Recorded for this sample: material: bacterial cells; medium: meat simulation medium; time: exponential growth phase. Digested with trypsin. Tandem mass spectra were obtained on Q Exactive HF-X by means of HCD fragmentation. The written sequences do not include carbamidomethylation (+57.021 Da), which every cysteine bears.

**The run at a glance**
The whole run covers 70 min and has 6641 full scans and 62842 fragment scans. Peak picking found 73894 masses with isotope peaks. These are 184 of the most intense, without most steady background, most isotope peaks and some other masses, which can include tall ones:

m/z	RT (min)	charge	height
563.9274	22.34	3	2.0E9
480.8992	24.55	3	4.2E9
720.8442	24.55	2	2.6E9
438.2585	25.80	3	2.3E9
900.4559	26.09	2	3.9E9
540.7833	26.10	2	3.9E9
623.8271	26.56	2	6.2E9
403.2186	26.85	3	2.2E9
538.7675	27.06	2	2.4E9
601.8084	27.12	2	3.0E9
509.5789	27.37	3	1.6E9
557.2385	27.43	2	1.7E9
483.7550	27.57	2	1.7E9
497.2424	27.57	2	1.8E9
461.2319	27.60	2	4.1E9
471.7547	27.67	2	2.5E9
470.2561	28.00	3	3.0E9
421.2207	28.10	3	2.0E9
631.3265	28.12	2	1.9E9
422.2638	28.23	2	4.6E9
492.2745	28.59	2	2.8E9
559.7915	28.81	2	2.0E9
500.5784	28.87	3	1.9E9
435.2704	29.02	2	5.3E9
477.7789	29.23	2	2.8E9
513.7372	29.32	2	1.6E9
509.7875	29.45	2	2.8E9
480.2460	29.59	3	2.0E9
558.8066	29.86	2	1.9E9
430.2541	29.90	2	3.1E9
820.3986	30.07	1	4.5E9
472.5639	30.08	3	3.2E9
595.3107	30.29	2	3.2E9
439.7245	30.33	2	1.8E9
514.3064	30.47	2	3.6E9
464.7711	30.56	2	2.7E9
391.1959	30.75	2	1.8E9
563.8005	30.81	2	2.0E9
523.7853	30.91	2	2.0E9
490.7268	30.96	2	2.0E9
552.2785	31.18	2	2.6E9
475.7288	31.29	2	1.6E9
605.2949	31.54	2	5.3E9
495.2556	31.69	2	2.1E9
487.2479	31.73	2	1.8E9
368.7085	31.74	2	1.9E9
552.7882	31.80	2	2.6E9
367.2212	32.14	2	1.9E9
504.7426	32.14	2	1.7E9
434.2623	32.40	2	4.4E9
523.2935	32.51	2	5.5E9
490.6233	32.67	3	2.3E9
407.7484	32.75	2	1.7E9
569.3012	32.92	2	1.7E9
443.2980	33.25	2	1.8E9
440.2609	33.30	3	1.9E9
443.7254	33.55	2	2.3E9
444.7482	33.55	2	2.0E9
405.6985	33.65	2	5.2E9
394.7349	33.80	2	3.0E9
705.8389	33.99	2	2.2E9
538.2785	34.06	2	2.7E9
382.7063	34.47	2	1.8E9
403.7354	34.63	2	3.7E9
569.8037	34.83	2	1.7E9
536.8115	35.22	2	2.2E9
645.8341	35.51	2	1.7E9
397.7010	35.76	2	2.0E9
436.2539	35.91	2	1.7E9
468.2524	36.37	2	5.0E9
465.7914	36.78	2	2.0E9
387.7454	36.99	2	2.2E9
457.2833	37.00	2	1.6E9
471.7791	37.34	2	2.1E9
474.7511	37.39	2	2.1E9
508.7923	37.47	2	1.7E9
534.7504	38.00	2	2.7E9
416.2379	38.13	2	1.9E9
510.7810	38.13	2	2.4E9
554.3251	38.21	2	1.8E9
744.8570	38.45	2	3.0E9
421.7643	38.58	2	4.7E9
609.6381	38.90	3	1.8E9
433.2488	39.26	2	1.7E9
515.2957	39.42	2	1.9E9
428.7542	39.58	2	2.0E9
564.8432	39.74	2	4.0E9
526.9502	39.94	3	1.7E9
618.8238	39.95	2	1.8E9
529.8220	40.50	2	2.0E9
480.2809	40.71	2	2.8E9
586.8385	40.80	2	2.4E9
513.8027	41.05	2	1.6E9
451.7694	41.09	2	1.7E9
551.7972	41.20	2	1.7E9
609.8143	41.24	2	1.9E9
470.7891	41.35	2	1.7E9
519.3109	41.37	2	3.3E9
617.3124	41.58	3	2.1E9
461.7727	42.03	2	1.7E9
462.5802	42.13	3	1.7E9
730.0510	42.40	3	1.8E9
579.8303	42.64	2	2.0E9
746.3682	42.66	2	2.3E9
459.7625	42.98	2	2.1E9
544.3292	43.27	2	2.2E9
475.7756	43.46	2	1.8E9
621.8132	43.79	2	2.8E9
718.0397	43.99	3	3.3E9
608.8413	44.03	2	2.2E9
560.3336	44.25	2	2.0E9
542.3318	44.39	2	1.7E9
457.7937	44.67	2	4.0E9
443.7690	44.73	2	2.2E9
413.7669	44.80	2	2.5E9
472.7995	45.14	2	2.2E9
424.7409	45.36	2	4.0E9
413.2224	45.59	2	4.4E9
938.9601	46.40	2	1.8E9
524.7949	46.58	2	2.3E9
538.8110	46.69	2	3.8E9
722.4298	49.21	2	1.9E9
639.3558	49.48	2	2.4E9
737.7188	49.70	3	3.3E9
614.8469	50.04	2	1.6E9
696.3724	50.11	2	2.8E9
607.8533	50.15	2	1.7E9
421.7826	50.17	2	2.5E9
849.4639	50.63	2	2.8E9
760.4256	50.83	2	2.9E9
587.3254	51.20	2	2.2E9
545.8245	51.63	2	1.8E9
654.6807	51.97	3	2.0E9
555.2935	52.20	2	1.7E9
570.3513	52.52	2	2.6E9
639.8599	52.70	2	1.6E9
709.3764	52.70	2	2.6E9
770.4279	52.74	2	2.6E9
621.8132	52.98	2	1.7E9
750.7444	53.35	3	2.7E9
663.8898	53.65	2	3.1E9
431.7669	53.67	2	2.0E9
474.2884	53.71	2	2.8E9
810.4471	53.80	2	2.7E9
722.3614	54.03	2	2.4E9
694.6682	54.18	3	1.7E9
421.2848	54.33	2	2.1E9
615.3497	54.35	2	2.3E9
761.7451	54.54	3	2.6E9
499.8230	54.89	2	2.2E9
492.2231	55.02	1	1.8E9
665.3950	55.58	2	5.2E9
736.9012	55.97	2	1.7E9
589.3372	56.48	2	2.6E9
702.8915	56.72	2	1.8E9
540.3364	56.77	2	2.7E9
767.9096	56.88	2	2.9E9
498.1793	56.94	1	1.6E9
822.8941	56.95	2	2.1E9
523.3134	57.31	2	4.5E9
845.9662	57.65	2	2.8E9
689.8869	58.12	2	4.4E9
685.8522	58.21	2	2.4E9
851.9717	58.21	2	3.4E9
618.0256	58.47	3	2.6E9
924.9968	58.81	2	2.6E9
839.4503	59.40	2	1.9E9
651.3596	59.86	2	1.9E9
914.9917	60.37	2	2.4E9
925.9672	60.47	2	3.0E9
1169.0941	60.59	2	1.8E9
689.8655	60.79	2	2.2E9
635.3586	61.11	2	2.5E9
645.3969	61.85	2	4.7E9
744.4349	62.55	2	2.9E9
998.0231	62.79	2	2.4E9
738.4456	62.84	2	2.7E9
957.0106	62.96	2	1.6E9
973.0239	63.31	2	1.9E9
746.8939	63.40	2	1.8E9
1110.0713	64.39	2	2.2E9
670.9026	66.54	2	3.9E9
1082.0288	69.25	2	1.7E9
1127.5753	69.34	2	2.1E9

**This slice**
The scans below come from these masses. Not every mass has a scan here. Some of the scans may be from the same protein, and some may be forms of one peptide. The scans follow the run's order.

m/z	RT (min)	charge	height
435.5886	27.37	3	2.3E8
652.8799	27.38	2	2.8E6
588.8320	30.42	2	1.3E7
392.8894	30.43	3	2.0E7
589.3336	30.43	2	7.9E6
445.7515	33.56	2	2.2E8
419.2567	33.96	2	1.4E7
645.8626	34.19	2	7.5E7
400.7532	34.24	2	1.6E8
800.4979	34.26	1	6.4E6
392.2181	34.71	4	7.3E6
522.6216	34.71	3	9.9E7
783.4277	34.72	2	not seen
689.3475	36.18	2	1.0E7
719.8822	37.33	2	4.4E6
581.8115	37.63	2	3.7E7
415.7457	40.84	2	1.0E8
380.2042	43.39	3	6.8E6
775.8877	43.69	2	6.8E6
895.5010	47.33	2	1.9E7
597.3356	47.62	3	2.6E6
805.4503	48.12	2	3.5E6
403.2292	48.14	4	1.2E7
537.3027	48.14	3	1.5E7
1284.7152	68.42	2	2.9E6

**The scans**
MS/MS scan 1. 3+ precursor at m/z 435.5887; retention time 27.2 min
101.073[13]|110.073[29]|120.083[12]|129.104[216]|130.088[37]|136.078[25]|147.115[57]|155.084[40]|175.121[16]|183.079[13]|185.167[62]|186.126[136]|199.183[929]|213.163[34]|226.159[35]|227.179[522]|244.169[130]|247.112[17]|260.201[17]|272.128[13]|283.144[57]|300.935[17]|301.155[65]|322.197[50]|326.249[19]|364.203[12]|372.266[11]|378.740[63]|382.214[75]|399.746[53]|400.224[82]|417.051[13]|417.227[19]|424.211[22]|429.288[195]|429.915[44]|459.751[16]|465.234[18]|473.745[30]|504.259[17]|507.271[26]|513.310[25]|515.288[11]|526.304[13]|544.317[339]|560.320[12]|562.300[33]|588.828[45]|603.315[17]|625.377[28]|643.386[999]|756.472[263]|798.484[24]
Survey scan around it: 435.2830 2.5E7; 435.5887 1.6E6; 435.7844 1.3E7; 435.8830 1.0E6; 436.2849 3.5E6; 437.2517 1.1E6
What it could be:
1. KGPSHPENVVLK - fairly high
Annotated peaks:
imm. H	110.07
y1-H2O	129.10
y1-NH3	130.09
y1	147.12
b2	186.13
y2	260.20
y7(2+)	399.75
b8(2+)	424.21
precursor-NH3(3+)	429.92
b9-NH3(2+)	465.23
b9(2+)	473.75
b5	507.27
y10(2+)	560.32
y11(2+)	588.83
y7	798.48

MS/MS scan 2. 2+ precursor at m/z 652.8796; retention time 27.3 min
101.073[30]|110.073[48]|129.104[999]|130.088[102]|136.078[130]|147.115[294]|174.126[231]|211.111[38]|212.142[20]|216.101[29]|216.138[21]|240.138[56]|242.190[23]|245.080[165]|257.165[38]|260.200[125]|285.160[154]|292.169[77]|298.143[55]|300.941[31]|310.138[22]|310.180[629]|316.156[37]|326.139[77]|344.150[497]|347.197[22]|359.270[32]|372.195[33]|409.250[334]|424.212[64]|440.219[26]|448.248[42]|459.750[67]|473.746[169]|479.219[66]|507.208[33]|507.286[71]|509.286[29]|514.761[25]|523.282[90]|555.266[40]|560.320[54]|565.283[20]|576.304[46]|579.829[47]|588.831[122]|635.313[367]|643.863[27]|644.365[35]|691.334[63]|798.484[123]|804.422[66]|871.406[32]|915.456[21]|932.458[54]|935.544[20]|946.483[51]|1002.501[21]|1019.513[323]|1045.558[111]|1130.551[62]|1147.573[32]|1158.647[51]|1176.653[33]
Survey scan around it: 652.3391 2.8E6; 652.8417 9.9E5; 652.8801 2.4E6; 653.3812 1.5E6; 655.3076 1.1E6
Same neutral mass as scan 1, at another charge and at about the same time. The peaks in common include scan 1's b8(2+), b9(2+), y1, y2, y7, y10(2+) and y11(2+).
What it could be:
1. KGPSHPENVVLK - high
Annotated peaks:
imm. H	110.07
y1-H2O	129.10
y1-NH3	130.09
y1	147.12
y2-H2O	242.19
y2	260.20
y3	359.27
b8(2+)	424.21
PENV internal	440.22
b9(2+)	473.75
b10(2+)	523.28
y10(2+)	560.32
b11(2+)	579.83
y11(2+)	588.83
precursor-NH3(2+)	644.37
y7	798.48
y8	935.54
b9	946.48
b10	1045.56
b11	1158.65
y11	1176.65

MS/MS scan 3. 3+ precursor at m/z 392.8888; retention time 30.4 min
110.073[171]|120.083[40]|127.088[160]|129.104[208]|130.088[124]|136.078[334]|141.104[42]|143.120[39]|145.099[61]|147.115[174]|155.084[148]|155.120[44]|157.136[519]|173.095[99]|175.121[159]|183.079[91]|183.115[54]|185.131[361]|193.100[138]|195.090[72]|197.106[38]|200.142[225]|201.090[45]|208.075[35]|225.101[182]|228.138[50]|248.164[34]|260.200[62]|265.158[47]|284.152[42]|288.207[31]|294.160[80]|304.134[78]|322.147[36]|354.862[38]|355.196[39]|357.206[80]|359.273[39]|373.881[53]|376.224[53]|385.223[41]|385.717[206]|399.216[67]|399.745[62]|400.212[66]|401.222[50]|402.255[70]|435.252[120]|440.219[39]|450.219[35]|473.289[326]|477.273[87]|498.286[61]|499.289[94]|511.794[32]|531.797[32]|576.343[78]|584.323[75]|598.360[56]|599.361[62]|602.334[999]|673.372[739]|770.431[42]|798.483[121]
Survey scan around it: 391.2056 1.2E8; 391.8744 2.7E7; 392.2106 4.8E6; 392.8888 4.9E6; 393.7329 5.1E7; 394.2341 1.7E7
Against scan 1, this peptide measures about 128.10 Da lighter. Shared peaks include scan 1's y1, y2, y7 and y7(2+).
What it could be:
1. GPSHPENVVLK - fairly high
Annotated peaks:
imm. H	110.07
a2	127.09
y1-H2O	129.10
y1-NH3	130.09
y1	147.12
b2	155.08
y2	260.20
y3	359.27
y10(3+)	373.88
y7(2+)	399.75
y9(2+)	511.79
y7	798.48

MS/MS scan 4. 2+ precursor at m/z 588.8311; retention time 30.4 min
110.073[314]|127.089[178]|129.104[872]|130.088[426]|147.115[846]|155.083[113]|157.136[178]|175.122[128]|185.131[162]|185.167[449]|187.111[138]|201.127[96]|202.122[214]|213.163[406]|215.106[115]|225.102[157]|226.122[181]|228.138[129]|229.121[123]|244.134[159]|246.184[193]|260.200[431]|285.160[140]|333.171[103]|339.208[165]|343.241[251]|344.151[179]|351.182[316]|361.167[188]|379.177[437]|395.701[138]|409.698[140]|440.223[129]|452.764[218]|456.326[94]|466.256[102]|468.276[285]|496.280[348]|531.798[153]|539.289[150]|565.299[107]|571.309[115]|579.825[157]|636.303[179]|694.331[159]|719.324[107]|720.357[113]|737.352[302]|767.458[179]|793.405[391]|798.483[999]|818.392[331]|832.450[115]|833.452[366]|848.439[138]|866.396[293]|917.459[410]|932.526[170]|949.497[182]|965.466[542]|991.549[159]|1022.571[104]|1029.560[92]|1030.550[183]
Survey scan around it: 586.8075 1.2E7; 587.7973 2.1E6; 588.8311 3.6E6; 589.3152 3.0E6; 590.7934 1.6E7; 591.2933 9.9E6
The same neutral mass as scan 3, at another charge and at about the same time. Recurring here: scan 3's b2, y1, y2 and y7.
What it could be:
1. GPSHPENVVLK - high
Annotated peaks:
imm. H	110.07
a2	127.09
y1-H2O	129.10
y1-NH3	130.09
y1	147.12
b2	155.08
y2	260.20
a4	351.18
b4-H2O	361.17
b4	379.18
b8(2+)	409.70
PENV internal	440.22
y8(2+)	468.28
PENVV internal	539.29
precursor-H2O(2+)	579.83
b7	719.32
y7	798.48
b8	818.39
b9	917.46
y9	1022.57
b10	1030.55
Apparently also in the isolation window: IVVETGTSSER (2+, m/z 589.32): y1 175.12, b2 213.16, y6 636.30, y7 737.35, y8 866.40, y9 965.47

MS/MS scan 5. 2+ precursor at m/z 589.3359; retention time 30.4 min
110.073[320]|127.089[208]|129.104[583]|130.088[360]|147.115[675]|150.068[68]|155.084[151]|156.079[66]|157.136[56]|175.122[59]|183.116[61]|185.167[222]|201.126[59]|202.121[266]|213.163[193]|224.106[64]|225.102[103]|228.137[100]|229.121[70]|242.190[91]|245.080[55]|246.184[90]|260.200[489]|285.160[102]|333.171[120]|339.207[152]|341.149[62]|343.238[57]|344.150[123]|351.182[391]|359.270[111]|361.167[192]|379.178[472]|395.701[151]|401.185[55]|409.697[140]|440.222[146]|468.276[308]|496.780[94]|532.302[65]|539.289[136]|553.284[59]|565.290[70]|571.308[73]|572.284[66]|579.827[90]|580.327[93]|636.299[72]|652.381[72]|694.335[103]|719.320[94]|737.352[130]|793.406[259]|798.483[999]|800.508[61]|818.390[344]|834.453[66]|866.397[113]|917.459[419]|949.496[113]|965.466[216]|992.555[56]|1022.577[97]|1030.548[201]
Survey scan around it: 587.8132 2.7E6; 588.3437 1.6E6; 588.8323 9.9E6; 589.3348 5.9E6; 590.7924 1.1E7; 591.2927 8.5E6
What it could be:
1. GPSHPENVVLK at M+1 - high
Annotated peaks:
imm. H	110.07
a2	127.09
y1-H2O	129.10
y1-NH3	130.09
y1	147.12
b2	155.08
VL-CO internal	185.17
VL internal	213.16
b3-H2O	224.11
SH internal	225.10
y2-H2O	242.19
y2	260.20
PEN internal	341.15
a4	351.18
y3	359.27
b4-H2O	361.17
b4	379.18
b8-NH3(2+)	401.19
b8(2+)	409.70
PENV internal	440.22
y8(2+)	468.28
PENVV internal	539.29
precursor-H2O(2+)	579.83
precursor-H2O(2+) 13C	580.33
b7	719.32
y7	798.48
b8	818.39
b9	917.46
y9	1022.58
b10	1030.55

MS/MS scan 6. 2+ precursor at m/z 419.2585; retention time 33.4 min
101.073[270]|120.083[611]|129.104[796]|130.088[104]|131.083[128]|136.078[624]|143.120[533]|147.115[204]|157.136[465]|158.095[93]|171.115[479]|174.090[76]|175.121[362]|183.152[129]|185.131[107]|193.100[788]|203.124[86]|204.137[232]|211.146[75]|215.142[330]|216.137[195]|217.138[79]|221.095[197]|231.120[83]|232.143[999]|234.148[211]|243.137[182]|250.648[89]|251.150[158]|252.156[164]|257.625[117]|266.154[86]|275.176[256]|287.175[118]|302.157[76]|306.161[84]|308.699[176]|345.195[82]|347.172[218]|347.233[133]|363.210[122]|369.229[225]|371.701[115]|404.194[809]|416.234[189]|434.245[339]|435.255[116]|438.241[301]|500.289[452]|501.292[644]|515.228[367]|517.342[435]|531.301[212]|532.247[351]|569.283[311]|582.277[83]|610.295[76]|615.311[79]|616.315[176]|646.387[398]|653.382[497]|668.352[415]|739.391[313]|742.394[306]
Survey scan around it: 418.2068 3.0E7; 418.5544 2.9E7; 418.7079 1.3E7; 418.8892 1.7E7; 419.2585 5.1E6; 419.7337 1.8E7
What it could be:
1. AIGNLPPR - fairly high
Annotated peaks:
a2	157.14
y1-NH3	158.10
y1	175.12
b2	185.13
y3	369.23
y6	653.38

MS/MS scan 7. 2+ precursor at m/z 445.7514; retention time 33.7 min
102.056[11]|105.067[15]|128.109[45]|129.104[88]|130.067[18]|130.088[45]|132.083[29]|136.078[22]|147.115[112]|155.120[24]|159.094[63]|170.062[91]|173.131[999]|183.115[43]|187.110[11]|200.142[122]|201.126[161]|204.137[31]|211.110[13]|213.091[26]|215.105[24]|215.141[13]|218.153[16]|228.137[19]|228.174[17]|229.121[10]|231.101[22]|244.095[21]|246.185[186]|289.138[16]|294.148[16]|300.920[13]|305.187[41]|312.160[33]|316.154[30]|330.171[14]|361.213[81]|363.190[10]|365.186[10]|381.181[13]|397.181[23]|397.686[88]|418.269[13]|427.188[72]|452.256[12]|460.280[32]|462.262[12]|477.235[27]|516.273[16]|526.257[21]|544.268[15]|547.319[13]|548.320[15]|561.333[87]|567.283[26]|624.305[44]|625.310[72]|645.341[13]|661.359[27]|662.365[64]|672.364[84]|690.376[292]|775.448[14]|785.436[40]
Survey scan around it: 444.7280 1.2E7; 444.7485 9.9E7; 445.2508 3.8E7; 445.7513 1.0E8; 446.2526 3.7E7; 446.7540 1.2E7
What it could be:
1. SIETVDVK - high
Annotated peaks:
imm. E	102.06
y1-H2O	129.10
y1-NH3	130.09
y1	147.12
a2	173.13
b2-H2O	183.12
VD-CO internal	187.11
b2	201.13
ET-H2O internal	213.09
VD internal	215.11
y2-H2O	228.17
ET internal	231.10
y2	246.19
b3-H2O	312.16
TVD internal	316.15
b3	330.17
y3	361.21
y4	460.28
y5	561.33
y6-H2O	672.36
y6	690.38
Apparently also in the isolation window: NLNELTGK (2+, m/z 444.75): y2 204.14, b2 228.14, y3 305.19, y4 418.27, y5 547.32, y6 661.36

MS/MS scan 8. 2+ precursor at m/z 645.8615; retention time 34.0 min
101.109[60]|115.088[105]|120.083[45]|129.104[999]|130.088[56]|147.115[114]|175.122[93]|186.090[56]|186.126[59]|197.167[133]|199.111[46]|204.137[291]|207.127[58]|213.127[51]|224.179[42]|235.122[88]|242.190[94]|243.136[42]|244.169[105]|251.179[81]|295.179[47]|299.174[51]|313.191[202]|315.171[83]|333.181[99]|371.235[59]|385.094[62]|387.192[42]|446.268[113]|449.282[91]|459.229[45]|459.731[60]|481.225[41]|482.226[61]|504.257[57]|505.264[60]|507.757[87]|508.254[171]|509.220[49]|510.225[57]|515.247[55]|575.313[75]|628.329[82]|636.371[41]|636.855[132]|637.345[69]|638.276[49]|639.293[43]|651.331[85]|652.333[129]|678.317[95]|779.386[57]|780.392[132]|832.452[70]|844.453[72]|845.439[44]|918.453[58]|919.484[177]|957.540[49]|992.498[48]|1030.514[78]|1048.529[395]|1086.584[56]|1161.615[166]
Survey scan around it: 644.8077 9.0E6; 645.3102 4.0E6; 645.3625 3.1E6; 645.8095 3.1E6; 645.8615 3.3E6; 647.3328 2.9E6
What it could be:
1. KIESGSIELEGK at M+1 - high
Annotated peaks:
a1	101.11
y1-H2O	129.10
y1-NH3	130.09
y1	147.12
y2-H2O	186.13
y2	204.14
b2-H2O	224.18
b2	242.19
y3-H2O	315.17
y3	333.18
b3	371.24
IESG internal	387.19
y4	446.27
y5	575.31
y8	832.45
b8	844.45
y9	919.48
b9	957.54
y10-H2O	1030.51
y10	1048.53
b10	1086.58
y11	1161.62

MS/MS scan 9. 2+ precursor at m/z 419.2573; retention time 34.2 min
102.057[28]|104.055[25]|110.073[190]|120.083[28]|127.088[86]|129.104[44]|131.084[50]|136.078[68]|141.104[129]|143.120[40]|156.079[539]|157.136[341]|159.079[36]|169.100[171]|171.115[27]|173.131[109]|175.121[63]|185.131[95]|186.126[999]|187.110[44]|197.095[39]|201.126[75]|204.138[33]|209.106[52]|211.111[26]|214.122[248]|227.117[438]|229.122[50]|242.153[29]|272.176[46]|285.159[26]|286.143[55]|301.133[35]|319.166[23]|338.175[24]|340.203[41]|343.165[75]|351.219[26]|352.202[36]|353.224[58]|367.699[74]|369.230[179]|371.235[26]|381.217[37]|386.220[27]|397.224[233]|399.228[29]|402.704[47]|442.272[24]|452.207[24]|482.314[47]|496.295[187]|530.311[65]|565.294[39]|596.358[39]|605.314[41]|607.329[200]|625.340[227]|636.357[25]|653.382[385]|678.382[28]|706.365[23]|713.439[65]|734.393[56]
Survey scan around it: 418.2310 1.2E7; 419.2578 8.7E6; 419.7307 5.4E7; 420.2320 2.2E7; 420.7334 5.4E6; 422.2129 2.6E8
The same precursor as scan 6. Recurring here: scan 6's b2, y1, y3 and y6.
What it could be:
1. AIGNLPPR - high
Annotated peaks:
a2	157.14
y1	175.12
b2	185.13
b3	242.15
y2	272.18
y3-H2O	351.22
y3-NH3	352.20
y3	369.23
y4	482.31
y5	596.36
y6-NH3	636.36
y6	653.38

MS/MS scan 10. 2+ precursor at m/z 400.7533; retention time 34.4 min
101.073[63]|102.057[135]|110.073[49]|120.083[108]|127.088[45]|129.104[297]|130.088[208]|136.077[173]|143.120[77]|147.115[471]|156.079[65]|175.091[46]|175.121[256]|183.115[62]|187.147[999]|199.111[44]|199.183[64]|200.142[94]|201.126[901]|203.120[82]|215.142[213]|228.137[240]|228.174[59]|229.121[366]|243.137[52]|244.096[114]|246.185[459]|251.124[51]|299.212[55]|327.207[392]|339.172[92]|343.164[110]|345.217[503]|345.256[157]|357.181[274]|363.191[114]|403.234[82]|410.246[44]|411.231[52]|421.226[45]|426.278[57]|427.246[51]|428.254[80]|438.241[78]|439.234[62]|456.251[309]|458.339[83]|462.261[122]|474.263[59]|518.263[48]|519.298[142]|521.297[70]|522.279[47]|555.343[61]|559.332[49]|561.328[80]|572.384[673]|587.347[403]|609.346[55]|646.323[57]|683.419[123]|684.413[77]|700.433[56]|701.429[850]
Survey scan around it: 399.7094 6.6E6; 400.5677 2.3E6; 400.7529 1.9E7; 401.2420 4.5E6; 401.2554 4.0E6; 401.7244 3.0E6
What it could be:
1. VENLVVK - high
Annotated peaks:
imm. E	102.06
y1-H2O	129.10
y1-NH3	130.09
y1	147.12
NL-CO internal	200.14
a2	201.13
NL internal	228.14
y2-H2O	228.17
b2	229.12
EN internal	244.10
y2	246.19
NLV internal	327.21
ENL-H2O internal	339.17
b3	343.16
y3	345.26
ENL internal	357.18
NLVV internal	426.28
a4	428.25
b4-H2O	438.24
b4	456.25
y4	458.34
y5	572.38
y6-H2O	683.42
y6	701.43
Apparently also in the isolation window: TLLEPTK (2+, m/z 401.24): b2 215.14, y3 345.22, y4 474.26, y5 587.35, y6 700.43

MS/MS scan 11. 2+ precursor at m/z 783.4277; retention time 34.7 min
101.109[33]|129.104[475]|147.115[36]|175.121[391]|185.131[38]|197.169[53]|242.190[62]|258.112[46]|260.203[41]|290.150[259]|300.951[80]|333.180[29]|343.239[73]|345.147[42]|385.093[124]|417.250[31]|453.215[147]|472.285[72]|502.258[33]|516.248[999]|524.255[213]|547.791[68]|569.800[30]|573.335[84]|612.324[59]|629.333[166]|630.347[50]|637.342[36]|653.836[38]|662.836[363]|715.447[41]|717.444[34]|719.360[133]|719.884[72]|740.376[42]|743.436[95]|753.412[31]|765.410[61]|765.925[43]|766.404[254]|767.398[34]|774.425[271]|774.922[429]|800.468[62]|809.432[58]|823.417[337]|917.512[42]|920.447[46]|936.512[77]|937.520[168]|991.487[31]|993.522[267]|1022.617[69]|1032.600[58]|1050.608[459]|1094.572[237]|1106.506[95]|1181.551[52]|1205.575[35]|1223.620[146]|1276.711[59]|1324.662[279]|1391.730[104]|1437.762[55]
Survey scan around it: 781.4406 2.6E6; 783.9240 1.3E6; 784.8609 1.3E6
What it could be:
1. KITETGLGHIPEDR - high
Annotated peaks:
a1	101.11
y1	175.12
b2	242.19
y2	290.15
b3	343.24
b4	472.29
y4	516.25
y10(2+)	547.79
b5	573.34
y5	629.33
b6	630.35
y12-H2O(2+)	653.84
y12(2+)	662.84
a7	715.45
b7	743.44
y6	766.40
precursor-H2O(2+)	774.43
precursor-NH3(2+)	774.92
b8	800.47
y7	823.42
y8	936.51
b9	937.52
y9	993.52
a10	1022.62
b10-H2O	1032.60
b10	1050.61
y10	1094.57
y11	1223.62
b12	1276.71
y12	1324.66
b13	1391.73
y13	1437.76

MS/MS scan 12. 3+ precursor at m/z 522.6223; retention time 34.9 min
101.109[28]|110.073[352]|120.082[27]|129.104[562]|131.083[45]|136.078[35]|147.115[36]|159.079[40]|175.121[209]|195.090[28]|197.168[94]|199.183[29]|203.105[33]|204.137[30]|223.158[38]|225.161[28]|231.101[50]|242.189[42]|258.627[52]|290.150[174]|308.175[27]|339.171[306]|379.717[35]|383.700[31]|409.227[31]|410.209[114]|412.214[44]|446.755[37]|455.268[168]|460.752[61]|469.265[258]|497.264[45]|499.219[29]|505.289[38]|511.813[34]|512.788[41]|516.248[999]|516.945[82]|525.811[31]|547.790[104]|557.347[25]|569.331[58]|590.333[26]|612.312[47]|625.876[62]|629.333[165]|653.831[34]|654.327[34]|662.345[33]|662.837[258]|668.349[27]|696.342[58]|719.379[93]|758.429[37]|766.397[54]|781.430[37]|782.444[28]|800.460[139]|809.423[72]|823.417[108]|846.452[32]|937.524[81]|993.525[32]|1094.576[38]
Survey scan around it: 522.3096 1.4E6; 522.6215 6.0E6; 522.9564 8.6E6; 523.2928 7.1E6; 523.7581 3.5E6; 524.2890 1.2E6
Same neutral mass as scan 11, at another charge and at about the same time. Shared peaks include that scan's y4, y5, y6, y7, y9, y10, y10(2+) and y12(2+).
What it could be:
1. KITETGLGHIPEDR - high
Annotated peaks:
a1	101.11
imm. H	110.07
TG-CO internal	131.08
TG internal	159.08
y1	175.12
GH internal	195.09
TE-CO internal	203.11
b2-NH3	225.16
TE internal	231.10
b2	242.19
y4(2+)	258.63
y2	290.15
LGH internal	308.18
y6(2+)	383.70
y7(2+)	412.21
b9-NH3(2+)	460.75
b9(2+)	469.27
y9(2+)	497.26
y4-NH3	499.22
y4	516.25
precursor-NH3(3+)	516.95
b10(2+)	525.81
y10(2+)	547.79
y11(2+)	612.31
y5	629.33
y12-H2O(2+)	653.83
y12-NH3(2+)	654.33
y12(2+)	662.84
y13(2+)	719.38
y6	766.40
b8-H2O	782.44
b8	800.46
y7	823.42
b9	937.52
y9	993.53
y10	1094.58

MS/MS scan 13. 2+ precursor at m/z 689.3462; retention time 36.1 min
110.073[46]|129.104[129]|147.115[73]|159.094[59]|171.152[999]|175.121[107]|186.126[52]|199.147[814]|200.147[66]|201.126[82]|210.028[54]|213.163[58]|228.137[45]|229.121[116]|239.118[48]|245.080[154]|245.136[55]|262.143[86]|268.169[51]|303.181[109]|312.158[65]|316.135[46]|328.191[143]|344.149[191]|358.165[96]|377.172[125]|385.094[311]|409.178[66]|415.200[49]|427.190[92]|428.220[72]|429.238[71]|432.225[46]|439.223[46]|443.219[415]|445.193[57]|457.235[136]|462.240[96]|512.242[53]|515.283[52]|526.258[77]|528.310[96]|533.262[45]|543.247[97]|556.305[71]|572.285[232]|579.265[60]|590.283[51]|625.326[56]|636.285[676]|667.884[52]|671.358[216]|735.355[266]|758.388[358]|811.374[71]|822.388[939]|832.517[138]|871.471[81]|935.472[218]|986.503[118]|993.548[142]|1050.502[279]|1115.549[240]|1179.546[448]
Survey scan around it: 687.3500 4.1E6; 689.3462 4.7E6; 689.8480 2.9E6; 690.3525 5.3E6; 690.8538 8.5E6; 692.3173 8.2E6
What it could be:
1. VVEDISVGM[Oxidation]EQR - high
Annotated peaks:
a2	171.15
y1	175.12
b2	199.15
IS internal	201.13
VE internal	229.12
ED internal	245.08
y2	303.18
b3	328.19
VED internal	344.15
EDI internal	358.17
y3-NH3	415.20
y3	432.23
b4	443.22
VEDI internal	457.24
a5	528.31
b5	556.31
y5-CH4SO	572.29
y4	579.27
y10(2+)	590.28
b6-H2O	625.33
y5	636.29
y6-CH4SO	671.36
y6	735.36
y7-CH4SO	758.39
y7	822.39
y8-CH4SO	871.47
y8	935.47
y9-CH4SO	986.50
y9	1050.50
y10-CH4SO	1115.55
y10	1179.55

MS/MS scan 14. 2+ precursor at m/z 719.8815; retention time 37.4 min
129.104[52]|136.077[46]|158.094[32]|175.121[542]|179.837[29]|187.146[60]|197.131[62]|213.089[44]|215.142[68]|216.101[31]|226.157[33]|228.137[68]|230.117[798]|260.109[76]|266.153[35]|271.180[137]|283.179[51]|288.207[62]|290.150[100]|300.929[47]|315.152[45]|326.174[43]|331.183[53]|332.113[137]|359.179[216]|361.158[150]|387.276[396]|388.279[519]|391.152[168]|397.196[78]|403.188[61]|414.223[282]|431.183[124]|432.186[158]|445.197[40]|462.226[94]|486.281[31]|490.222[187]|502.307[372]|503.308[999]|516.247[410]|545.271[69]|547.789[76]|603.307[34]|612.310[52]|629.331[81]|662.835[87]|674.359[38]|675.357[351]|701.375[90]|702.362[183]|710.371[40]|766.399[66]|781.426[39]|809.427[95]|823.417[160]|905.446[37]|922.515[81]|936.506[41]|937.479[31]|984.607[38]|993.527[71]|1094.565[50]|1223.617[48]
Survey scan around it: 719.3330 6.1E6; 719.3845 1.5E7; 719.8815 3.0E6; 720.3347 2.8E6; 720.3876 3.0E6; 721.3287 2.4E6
What it could be:
1. ITETGLGHIPEDR at M+1 - high
Annotated peaks:
y1-NH3	158.09
y1	175.12
a2	187.15
b2-H2O	197.13
b2	215.14
GLG internal	228.14
y2	290.15
b3-H2O	326.17
y4	516.25
y10(2+)	547.79
y11-H2O(2+)	603.31
y11(2+)	612.31
y5	629.33
y12(2+)	662.84
precursor-H2O(2+)	710.37
y6	766.40
a8	781.43
b8	809.43
y7	823.42
b9	922.52
y8	936.51
y9	993.53
y10	1094.57
y11	1223.62

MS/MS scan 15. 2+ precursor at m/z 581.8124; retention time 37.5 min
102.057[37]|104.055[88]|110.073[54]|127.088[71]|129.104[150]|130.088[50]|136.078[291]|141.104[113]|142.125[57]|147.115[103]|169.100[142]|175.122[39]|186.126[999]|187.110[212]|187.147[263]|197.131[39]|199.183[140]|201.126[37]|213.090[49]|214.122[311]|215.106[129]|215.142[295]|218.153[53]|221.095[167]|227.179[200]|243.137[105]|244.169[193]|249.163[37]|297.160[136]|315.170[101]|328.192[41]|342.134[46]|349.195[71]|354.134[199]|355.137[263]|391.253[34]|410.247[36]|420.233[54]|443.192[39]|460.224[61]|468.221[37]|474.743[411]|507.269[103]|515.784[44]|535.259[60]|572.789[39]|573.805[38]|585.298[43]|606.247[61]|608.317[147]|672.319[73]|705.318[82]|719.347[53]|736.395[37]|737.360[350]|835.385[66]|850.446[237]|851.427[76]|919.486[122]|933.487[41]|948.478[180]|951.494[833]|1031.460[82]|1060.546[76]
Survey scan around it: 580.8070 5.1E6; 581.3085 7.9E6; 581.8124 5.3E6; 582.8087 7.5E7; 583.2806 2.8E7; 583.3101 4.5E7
What it could be: no reliable match

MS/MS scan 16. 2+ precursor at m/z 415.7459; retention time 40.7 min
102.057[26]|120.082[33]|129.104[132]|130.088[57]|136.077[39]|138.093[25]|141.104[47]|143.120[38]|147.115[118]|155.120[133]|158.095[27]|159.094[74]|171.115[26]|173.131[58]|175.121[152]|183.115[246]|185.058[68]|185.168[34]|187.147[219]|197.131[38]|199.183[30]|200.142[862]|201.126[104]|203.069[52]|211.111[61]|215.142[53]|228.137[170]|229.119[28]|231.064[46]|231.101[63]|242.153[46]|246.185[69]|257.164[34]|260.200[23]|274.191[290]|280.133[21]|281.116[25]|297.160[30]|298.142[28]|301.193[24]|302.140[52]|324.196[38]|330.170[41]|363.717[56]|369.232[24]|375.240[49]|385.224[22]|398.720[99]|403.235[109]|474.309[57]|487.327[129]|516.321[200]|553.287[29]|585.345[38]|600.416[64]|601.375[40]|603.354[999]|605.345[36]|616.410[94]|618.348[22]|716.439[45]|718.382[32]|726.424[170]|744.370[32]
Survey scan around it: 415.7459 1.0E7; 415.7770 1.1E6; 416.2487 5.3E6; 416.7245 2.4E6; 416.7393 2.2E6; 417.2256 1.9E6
What it could be:
1. NLSLEVR - high
Annotated peaks:
imm. E	102.06
y1-NH3	158.10
LS-CO internal	173.13
y1	175.12
LS-H2O internal	183.12
a2	200.14
LS internal	201.13
b2-NH3	211.11
b2	228.14
EV internal	229.12
y2-NH3	257.16
y2	274.19
b3-H2O	297.16
b3-NH3	298.14
SLE internal	330.17
y3-H2O	385.22
y3	403.24
y4	516.32
y5-H2O	585.35
y5	603.35
y6	716.44

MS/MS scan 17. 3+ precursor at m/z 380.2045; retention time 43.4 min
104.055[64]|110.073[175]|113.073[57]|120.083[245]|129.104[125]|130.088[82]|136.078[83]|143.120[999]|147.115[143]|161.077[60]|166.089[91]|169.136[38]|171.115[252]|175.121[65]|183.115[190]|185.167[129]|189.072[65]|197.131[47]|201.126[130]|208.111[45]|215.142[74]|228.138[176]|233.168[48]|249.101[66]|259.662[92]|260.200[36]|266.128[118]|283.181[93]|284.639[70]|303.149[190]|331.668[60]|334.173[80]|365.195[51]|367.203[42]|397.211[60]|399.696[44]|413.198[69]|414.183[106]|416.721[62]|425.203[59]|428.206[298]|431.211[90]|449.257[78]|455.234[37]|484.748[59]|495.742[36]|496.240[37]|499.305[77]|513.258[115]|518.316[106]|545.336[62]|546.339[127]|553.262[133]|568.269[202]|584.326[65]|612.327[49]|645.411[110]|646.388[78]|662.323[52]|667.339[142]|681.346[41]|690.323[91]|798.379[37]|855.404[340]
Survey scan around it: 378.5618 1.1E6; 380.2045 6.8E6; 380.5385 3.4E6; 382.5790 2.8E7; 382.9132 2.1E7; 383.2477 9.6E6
What it could be:
1. LGIGMVHQHF - high
Annotated peaks:
imm. M	104.06
imm. H	110.07
imm. F	120.08
a2	143.12
GM-CO internal	161.08
y1	166.09
b2	171.12
GM internal	189.07
GIG internal	228.14
HQ internal	266.13
y4(2+)	284.64
y2	303.15
y5(2+)	334.17
VHQ internal	365.20
y6(2+)	399.70
y3-H2O	413.20
y3-NH3	414.18
GMVH internal	425.20
y7(2+)	428.21
y3	431.21
y8(2+)	484.75
MVHQ internal	496.24
y9(2+)	513.26
y4	568.27
y5	667.34
y6	798.38
y7	855.40

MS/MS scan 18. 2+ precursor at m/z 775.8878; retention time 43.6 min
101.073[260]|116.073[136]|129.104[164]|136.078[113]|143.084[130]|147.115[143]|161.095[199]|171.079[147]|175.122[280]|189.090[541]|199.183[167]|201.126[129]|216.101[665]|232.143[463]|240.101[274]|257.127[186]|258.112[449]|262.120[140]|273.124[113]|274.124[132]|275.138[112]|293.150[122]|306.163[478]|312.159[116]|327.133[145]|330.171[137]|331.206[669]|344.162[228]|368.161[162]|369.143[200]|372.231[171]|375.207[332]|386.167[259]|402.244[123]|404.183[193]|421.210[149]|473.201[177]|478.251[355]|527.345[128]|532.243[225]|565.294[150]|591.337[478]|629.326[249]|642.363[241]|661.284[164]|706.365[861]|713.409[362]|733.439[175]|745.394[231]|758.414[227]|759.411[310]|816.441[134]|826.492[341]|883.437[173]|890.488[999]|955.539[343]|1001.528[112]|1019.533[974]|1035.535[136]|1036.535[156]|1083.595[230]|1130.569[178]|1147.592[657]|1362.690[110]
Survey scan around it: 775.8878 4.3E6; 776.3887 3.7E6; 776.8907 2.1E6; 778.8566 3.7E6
What it could be:
1. STSQQELADLM[Oxidation]VGR - high
Annotated peaks:
imm. Q	101.07
a2	161.10
b2-H2O	171.08
y1	175.12
b2	189.09
SQ internal	216.10
y2	232.14
QQ internal	257.13
b3-H2O	258.11
SQQ internal	344.16
b4	404.18
y4	478.25
b5	532.24
y10-H2O(2+)	565.29
y5	591.34
y11-H2O(2+)	629.33
y6-CH4SO	642.36
b6	661.28
y6	706.37
y7-CH4SO	713.41
y8-CH4SO	826.49
y8	890.49
y9-CH4SO	955.54
y9-H2O	1001.53
y9	1019.53
y10-CH4SO	1083.60
y10-NH3	1130.57
y10	1147.59
y12	1362.69

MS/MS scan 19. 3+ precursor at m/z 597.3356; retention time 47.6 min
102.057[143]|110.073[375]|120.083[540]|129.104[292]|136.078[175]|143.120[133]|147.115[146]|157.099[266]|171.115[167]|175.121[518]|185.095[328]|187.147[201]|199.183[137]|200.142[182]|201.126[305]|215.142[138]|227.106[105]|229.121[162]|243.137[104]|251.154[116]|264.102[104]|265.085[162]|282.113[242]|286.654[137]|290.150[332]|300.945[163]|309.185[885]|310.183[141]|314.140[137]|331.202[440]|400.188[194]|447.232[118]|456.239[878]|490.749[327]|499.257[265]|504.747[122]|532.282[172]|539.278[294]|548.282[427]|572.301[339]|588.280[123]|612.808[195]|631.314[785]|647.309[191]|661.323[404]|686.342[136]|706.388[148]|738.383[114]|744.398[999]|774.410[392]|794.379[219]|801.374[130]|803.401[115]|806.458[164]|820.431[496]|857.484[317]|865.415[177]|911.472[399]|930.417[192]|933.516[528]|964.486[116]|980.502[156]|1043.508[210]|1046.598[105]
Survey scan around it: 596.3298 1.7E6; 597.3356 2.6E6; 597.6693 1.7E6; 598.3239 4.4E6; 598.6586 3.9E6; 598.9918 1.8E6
What it could be:
1. KFTVTENIILGNEPSK - fairly high
Annotated peaks:
imm. E	102.06
imm. F	120.08
y1-H2O	129.10
y1	147.12
y3-H2O(2+)	157.10
y3	331.20
y6	631.31
b6	706.39
y7	744.40
b7-NH3	803.40
b7	820.43
y8	857.48
b8	933.52
b9	1046.60
Apparently also in the isolation window: SPEYVAVLEDNPYHR (3+, m/z 596.96): y1 175.12, b2 185.10, b3 314.14, y4 572.30, b6 647.31, y5 686.34, y6 801.37, y7 930.42, y8 1043.51

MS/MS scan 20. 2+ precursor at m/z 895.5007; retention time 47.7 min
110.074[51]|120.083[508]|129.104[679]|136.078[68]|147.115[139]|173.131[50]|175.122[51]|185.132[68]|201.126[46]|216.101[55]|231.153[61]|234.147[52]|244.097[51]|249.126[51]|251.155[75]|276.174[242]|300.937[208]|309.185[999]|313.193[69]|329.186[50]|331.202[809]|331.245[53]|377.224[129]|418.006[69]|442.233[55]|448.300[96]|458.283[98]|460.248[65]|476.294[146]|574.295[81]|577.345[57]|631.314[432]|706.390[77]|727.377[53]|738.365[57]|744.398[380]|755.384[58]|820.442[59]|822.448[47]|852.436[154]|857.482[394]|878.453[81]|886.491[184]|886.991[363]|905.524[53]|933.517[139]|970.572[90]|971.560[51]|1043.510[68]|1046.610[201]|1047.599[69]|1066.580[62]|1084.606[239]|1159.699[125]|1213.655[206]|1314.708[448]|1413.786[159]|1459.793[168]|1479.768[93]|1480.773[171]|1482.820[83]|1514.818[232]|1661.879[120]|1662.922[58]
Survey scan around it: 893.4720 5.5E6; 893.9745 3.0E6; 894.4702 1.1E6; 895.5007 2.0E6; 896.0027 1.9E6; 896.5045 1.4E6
Same neutral mass as scan 19, in a different charge state and at about the same time. The peaks in common include that scan's b7, b8, b9, y1, y3, y6, y7 and y8.
What it could be:
1. KFTVTENIILGNEPSK - high
Annotated peaks:
imm. F	120.08
y1-H2O	129.10
y1	147.12
TV-CO internal	173.13
TV internal	201.13
EN-CO internal	216.10
y2	234.15
EN internal	244.10
FT internal	249.13
b2	276.17
y3-H2O	313.19
y3	331.20
b3	377.22
y4-H2O	442.23
a4	448.30
b4-H2O	458.28
y4	460.25
b4	476.29
y5	574.30
b5	577.35
y6	631.31
b6	706.39
y7-NH3	727.38
y7	744.40
b7	820.44
b15(2+)	822.45
y8	857.48
precursor-H2O(2+)	886.49
precursor-NH3(2+)	886.99
a8	905.52
b8	933.52
y9	970.57
b9	1046.61
y10	1084.61
b10	1159.70
y11	1213.66
y12	1314.71
y13	1413.79
b13	1459.79
y14	1514.82
y15	1661.88

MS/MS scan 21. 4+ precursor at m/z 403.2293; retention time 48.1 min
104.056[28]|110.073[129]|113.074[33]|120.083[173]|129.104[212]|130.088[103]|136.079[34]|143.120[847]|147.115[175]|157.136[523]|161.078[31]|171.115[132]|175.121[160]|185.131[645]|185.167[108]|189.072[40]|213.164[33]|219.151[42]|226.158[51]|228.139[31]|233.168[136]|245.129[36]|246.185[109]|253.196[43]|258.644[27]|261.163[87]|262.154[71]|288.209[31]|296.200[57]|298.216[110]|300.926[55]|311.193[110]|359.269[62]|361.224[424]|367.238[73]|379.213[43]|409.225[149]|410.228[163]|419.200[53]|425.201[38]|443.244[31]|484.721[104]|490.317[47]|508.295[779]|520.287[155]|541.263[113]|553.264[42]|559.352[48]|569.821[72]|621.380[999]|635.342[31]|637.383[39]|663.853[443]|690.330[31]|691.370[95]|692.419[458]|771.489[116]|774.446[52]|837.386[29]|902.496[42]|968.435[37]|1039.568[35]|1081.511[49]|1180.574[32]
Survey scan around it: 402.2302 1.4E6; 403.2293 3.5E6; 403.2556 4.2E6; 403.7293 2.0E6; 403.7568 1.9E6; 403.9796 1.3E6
Relative to scan 17, the neutral mass is about 471.30 Da heavier. The peaks in common include scan 17's b2. Moved by the same mass, divided by the ion's charge: scan 17's y1 to 637.38 (y5 here), y2 to 774.45 (y6 here), y3 to 902.50 (y7 here), y4 to 1039.57 (y8 here), y4(2+) to 520.29 (y8(2+) here).
What it could be:
1. LGIGMVHQHFMLVK - high
Annotated peaks:
imm. M	104.06
imm. H	110.07
imm. F	120.08
y1-H2O	129.10
y1-NH3	130.09
a2	143.12
y1	147.12
b2	171.12
GIG internal	228.14
y2	246.19
y3	359.27
y6-NH3(2+)	379.21
GMVH internal	425.20
y7-NH3(2+)	443.24
y4	490.32
y8(2+)	520.29
y9(2+)	569.82
y10(2+)	635.34
y5	637.38
y11(2+)	663.85
y6	774.45
y7	902.50
y8	1039.57
Apparently also in the isolation window: LALFVSR (2+, m/z 403.26): y1 175.12, b2 185.13, y2 262.15, b3 298.22, y3 361.22, y4 508.30, y5 621.38, y6 692.42

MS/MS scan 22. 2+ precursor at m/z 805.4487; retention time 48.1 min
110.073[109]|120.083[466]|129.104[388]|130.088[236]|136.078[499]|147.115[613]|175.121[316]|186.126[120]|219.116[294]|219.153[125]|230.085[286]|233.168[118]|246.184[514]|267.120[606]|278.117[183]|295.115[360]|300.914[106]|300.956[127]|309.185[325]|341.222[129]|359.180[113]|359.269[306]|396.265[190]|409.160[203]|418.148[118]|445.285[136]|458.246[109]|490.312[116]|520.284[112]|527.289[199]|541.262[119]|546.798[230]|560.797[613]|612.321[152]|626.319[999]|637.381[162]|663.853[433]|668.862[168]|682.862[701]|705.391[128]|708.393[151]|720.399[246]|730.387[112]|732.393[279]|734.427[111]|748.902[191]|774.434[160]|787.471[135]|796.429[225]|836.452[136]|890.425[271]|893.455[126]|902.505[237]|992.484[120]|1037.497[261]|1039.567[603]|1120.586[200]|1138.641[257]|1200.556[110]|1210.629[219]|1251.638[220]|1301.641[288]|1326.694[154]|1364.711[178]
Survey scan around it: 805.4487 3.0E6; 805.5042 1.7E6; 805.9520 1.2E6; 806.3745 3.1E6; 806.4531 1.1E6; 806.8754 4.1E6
Same neutral mass as scan 21, in a different charge state and at about the same time. Shared peaks include that scan's y3, y4, y5, y6, y7, y8, y8(2+) and y11(2+).
What it could be:
1. LGIGMVHQHFMLVK - high
Annotated peaks:
imm. H	110.07
imm. F	120.08
y1-H2O	129.10
y1-NH3	130.09
y1	147.12
y2	246.18
b4	341.22
GIGM internal	359.18
y3	359.27
y4	490.31
y8(2+)	520.28
b10(2+)	560.80
b11(2+)	626.32
y5	637.38
y11(2+)	663.85
b12(2+)	682.86
b7	708.39
y12(2+)	720.40
b13(2+)	732.39
y13(2+)	748.90
y6	774.43
b8	836.45
y7	902.51
y8	1039.57
b10	1120.59
y9	1138.64
b11	1251.64
y11	1326.69
b12	1364.71
Apparently also in the isolation window: M[Oxidation]FNYFCNDVQVR (2+, m/z 804.86): y1 175.12, b2 295.12, b3 409.16, y7 890.43, y8 1037.50, y9 1200.56

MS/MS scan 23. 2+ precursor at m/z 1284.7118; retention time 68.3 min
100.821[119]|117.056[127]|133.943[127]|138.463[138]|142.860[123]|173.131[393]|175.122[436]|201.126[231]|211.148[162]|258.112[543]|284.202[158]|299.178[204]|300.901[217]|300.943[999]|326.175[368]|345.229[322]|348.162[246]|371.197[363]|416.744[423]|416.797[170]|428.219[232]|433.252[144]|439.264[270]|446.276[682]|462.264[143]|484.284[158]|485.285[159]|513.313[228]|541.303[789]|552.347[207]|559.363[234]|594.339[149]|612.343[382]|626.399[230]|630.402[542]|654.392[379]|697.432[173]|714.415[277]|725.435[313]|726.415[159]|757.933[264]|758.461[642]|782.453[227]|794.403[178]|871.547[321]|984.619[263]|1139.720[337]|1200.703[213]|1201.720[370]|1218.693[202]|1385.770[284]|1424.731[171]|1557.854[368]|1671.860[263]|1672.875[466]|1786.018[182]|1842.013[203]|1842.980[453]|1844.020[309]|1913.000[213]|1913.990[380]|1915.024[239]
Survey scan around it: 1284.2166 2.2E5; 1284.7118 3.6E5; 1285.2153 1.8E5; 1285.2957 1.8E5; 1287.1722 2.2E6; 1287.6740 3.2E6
What it could be:
1. AGEILGIAGIDGN[Deamidated]GQSELIQAITGLR at M+1 - fairly high
Annotated peaks:
y1	175.12
b3	258.11
ILG internal	284.20
GIAG internal	299.18
y3	345.23
b4	371.20
y4	446.28
b5	484.28
a6	513.31
b6	541.30
y5	559.36
a7	626.40
y6	630.40
b7	654.39
a8	697.43
b8	725.44
y7	758.46
b9	782.45
y8	871.55
y11	1200.70
y15	1557.85
y16	1672.88
y18	1842.98

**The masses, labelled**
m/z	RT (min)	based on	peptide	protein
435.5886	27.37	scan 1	KGPSHPENVVLK	ABC transporter ATP-binding protein (A0AAW9K6I4)
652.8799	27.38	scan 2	KGPSHPENVVLK	ABC transporter ATP-binding protein (A0AAW9K6I4)
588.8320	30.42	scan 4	GPSHPENVVLK	ABC transporter ATP-binding protein (A0AAW9K6I4)
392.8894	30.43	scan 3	GPSHPENVVLK	ABC transporter ATP-binding protein (A0AAW9K6I4)
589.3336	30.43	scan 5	GPSHPENVVLK at M+1	ABC transporter ATP-binding protein (A0AAW9K6I4)
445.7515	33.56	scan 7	SIETVDVK	ABC transporter ATP-binding protein (A0AAW9K6I4)
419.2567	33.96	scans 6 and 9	AIGNLPPR	ABC transporter ATP-binding protein (A0AAW9K6I4)
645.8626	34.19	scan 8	KIESGSIELEGK at M+1	ABC transporter ATP-binding protein (A0AAW9K6I4)
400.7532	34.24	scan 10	VENLVVK	ABC transporter ATP-binding protein (A0AAW9K6I4)
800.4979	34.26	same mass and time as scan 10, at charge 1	VENLVVK	ABC transporter ATP-binding protein (A0AAW9K6I4)
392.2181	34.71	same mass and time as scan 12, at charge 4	KITETGLGHIPEDR	ABC transporter ATP-binding protein (A0AAW9K6I4)
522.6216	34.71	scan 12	KITETGLGHIPEDR	ABC transporter ATP-binding protein (A0AAW9K6I4)
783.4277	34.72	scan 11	KITETGLGHIPEDR	ABC transporter ATP-binding protein (A0AAW9K6I4)
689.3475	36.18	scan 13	VVEDISVGM[Oxidation]EQR	ABC transporter ATP-binding protein (A0AAW9K6I4)
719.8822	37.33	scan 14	ITETGLGHIPEDR at M+1	ABC transporter ATP-binding protein (A0AAW9K6I4)
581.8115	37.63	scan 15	unknown	-
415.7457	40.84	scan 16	NLSLEVR	ABC transporter ATP-binding protein (A0AAW9K6I4)
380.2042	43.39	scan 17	LGIGMVHQHF	ABC transporter ATP-binding protein (A0AAW9K6I4)
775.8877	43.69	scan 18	STSQQELADLM[Oxidation]VGR	ABC transporter ATP-binding protein (A0AAW9K6I4)
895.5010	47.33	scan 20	KFTVTENIILGNEPSK	ABC transporter ATP-binding protein (A0AAW9K6I4)
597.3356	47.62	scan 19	KFTVTENIILGNEPSK	ABC transporter ATP-binding protein (A0AAW9K6I4)
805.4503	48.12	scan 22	LGIGMVHQHFMLVK	ABC transporter ATP-binding protein (A0AAW9K6I4)
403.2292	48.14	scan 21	LGIGMVHQHFMLVK	ABC transporter ATP-binding protein (A0AAW9K6I4)
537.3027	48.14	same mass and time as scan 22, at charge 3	LGIGMVHQHFMLVK	ABC transporter ATP-binding protein (A0AAW9K6I4)
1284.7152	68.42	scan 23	AGEILGIAGIDGN[Deamidated]GQSELIQAITGLR at M+1	ABC transporter ATP-binding protein (A0AAW9K6I4)

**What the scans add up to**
- Scans 1, 2, 3, 4, 5, 6, 7, 8, 9, 10, 11, 12, 13, 14, 16, 17, 18, 19, 20, 21, 22 and 23: 15 peptides of ABC transporter ATP-binding protein (RAK27_09340, A0AAW9K6I4). These scans cover residues 82-111, 140-151, 221-242, 250-268 and 278-344 of its 527 residues.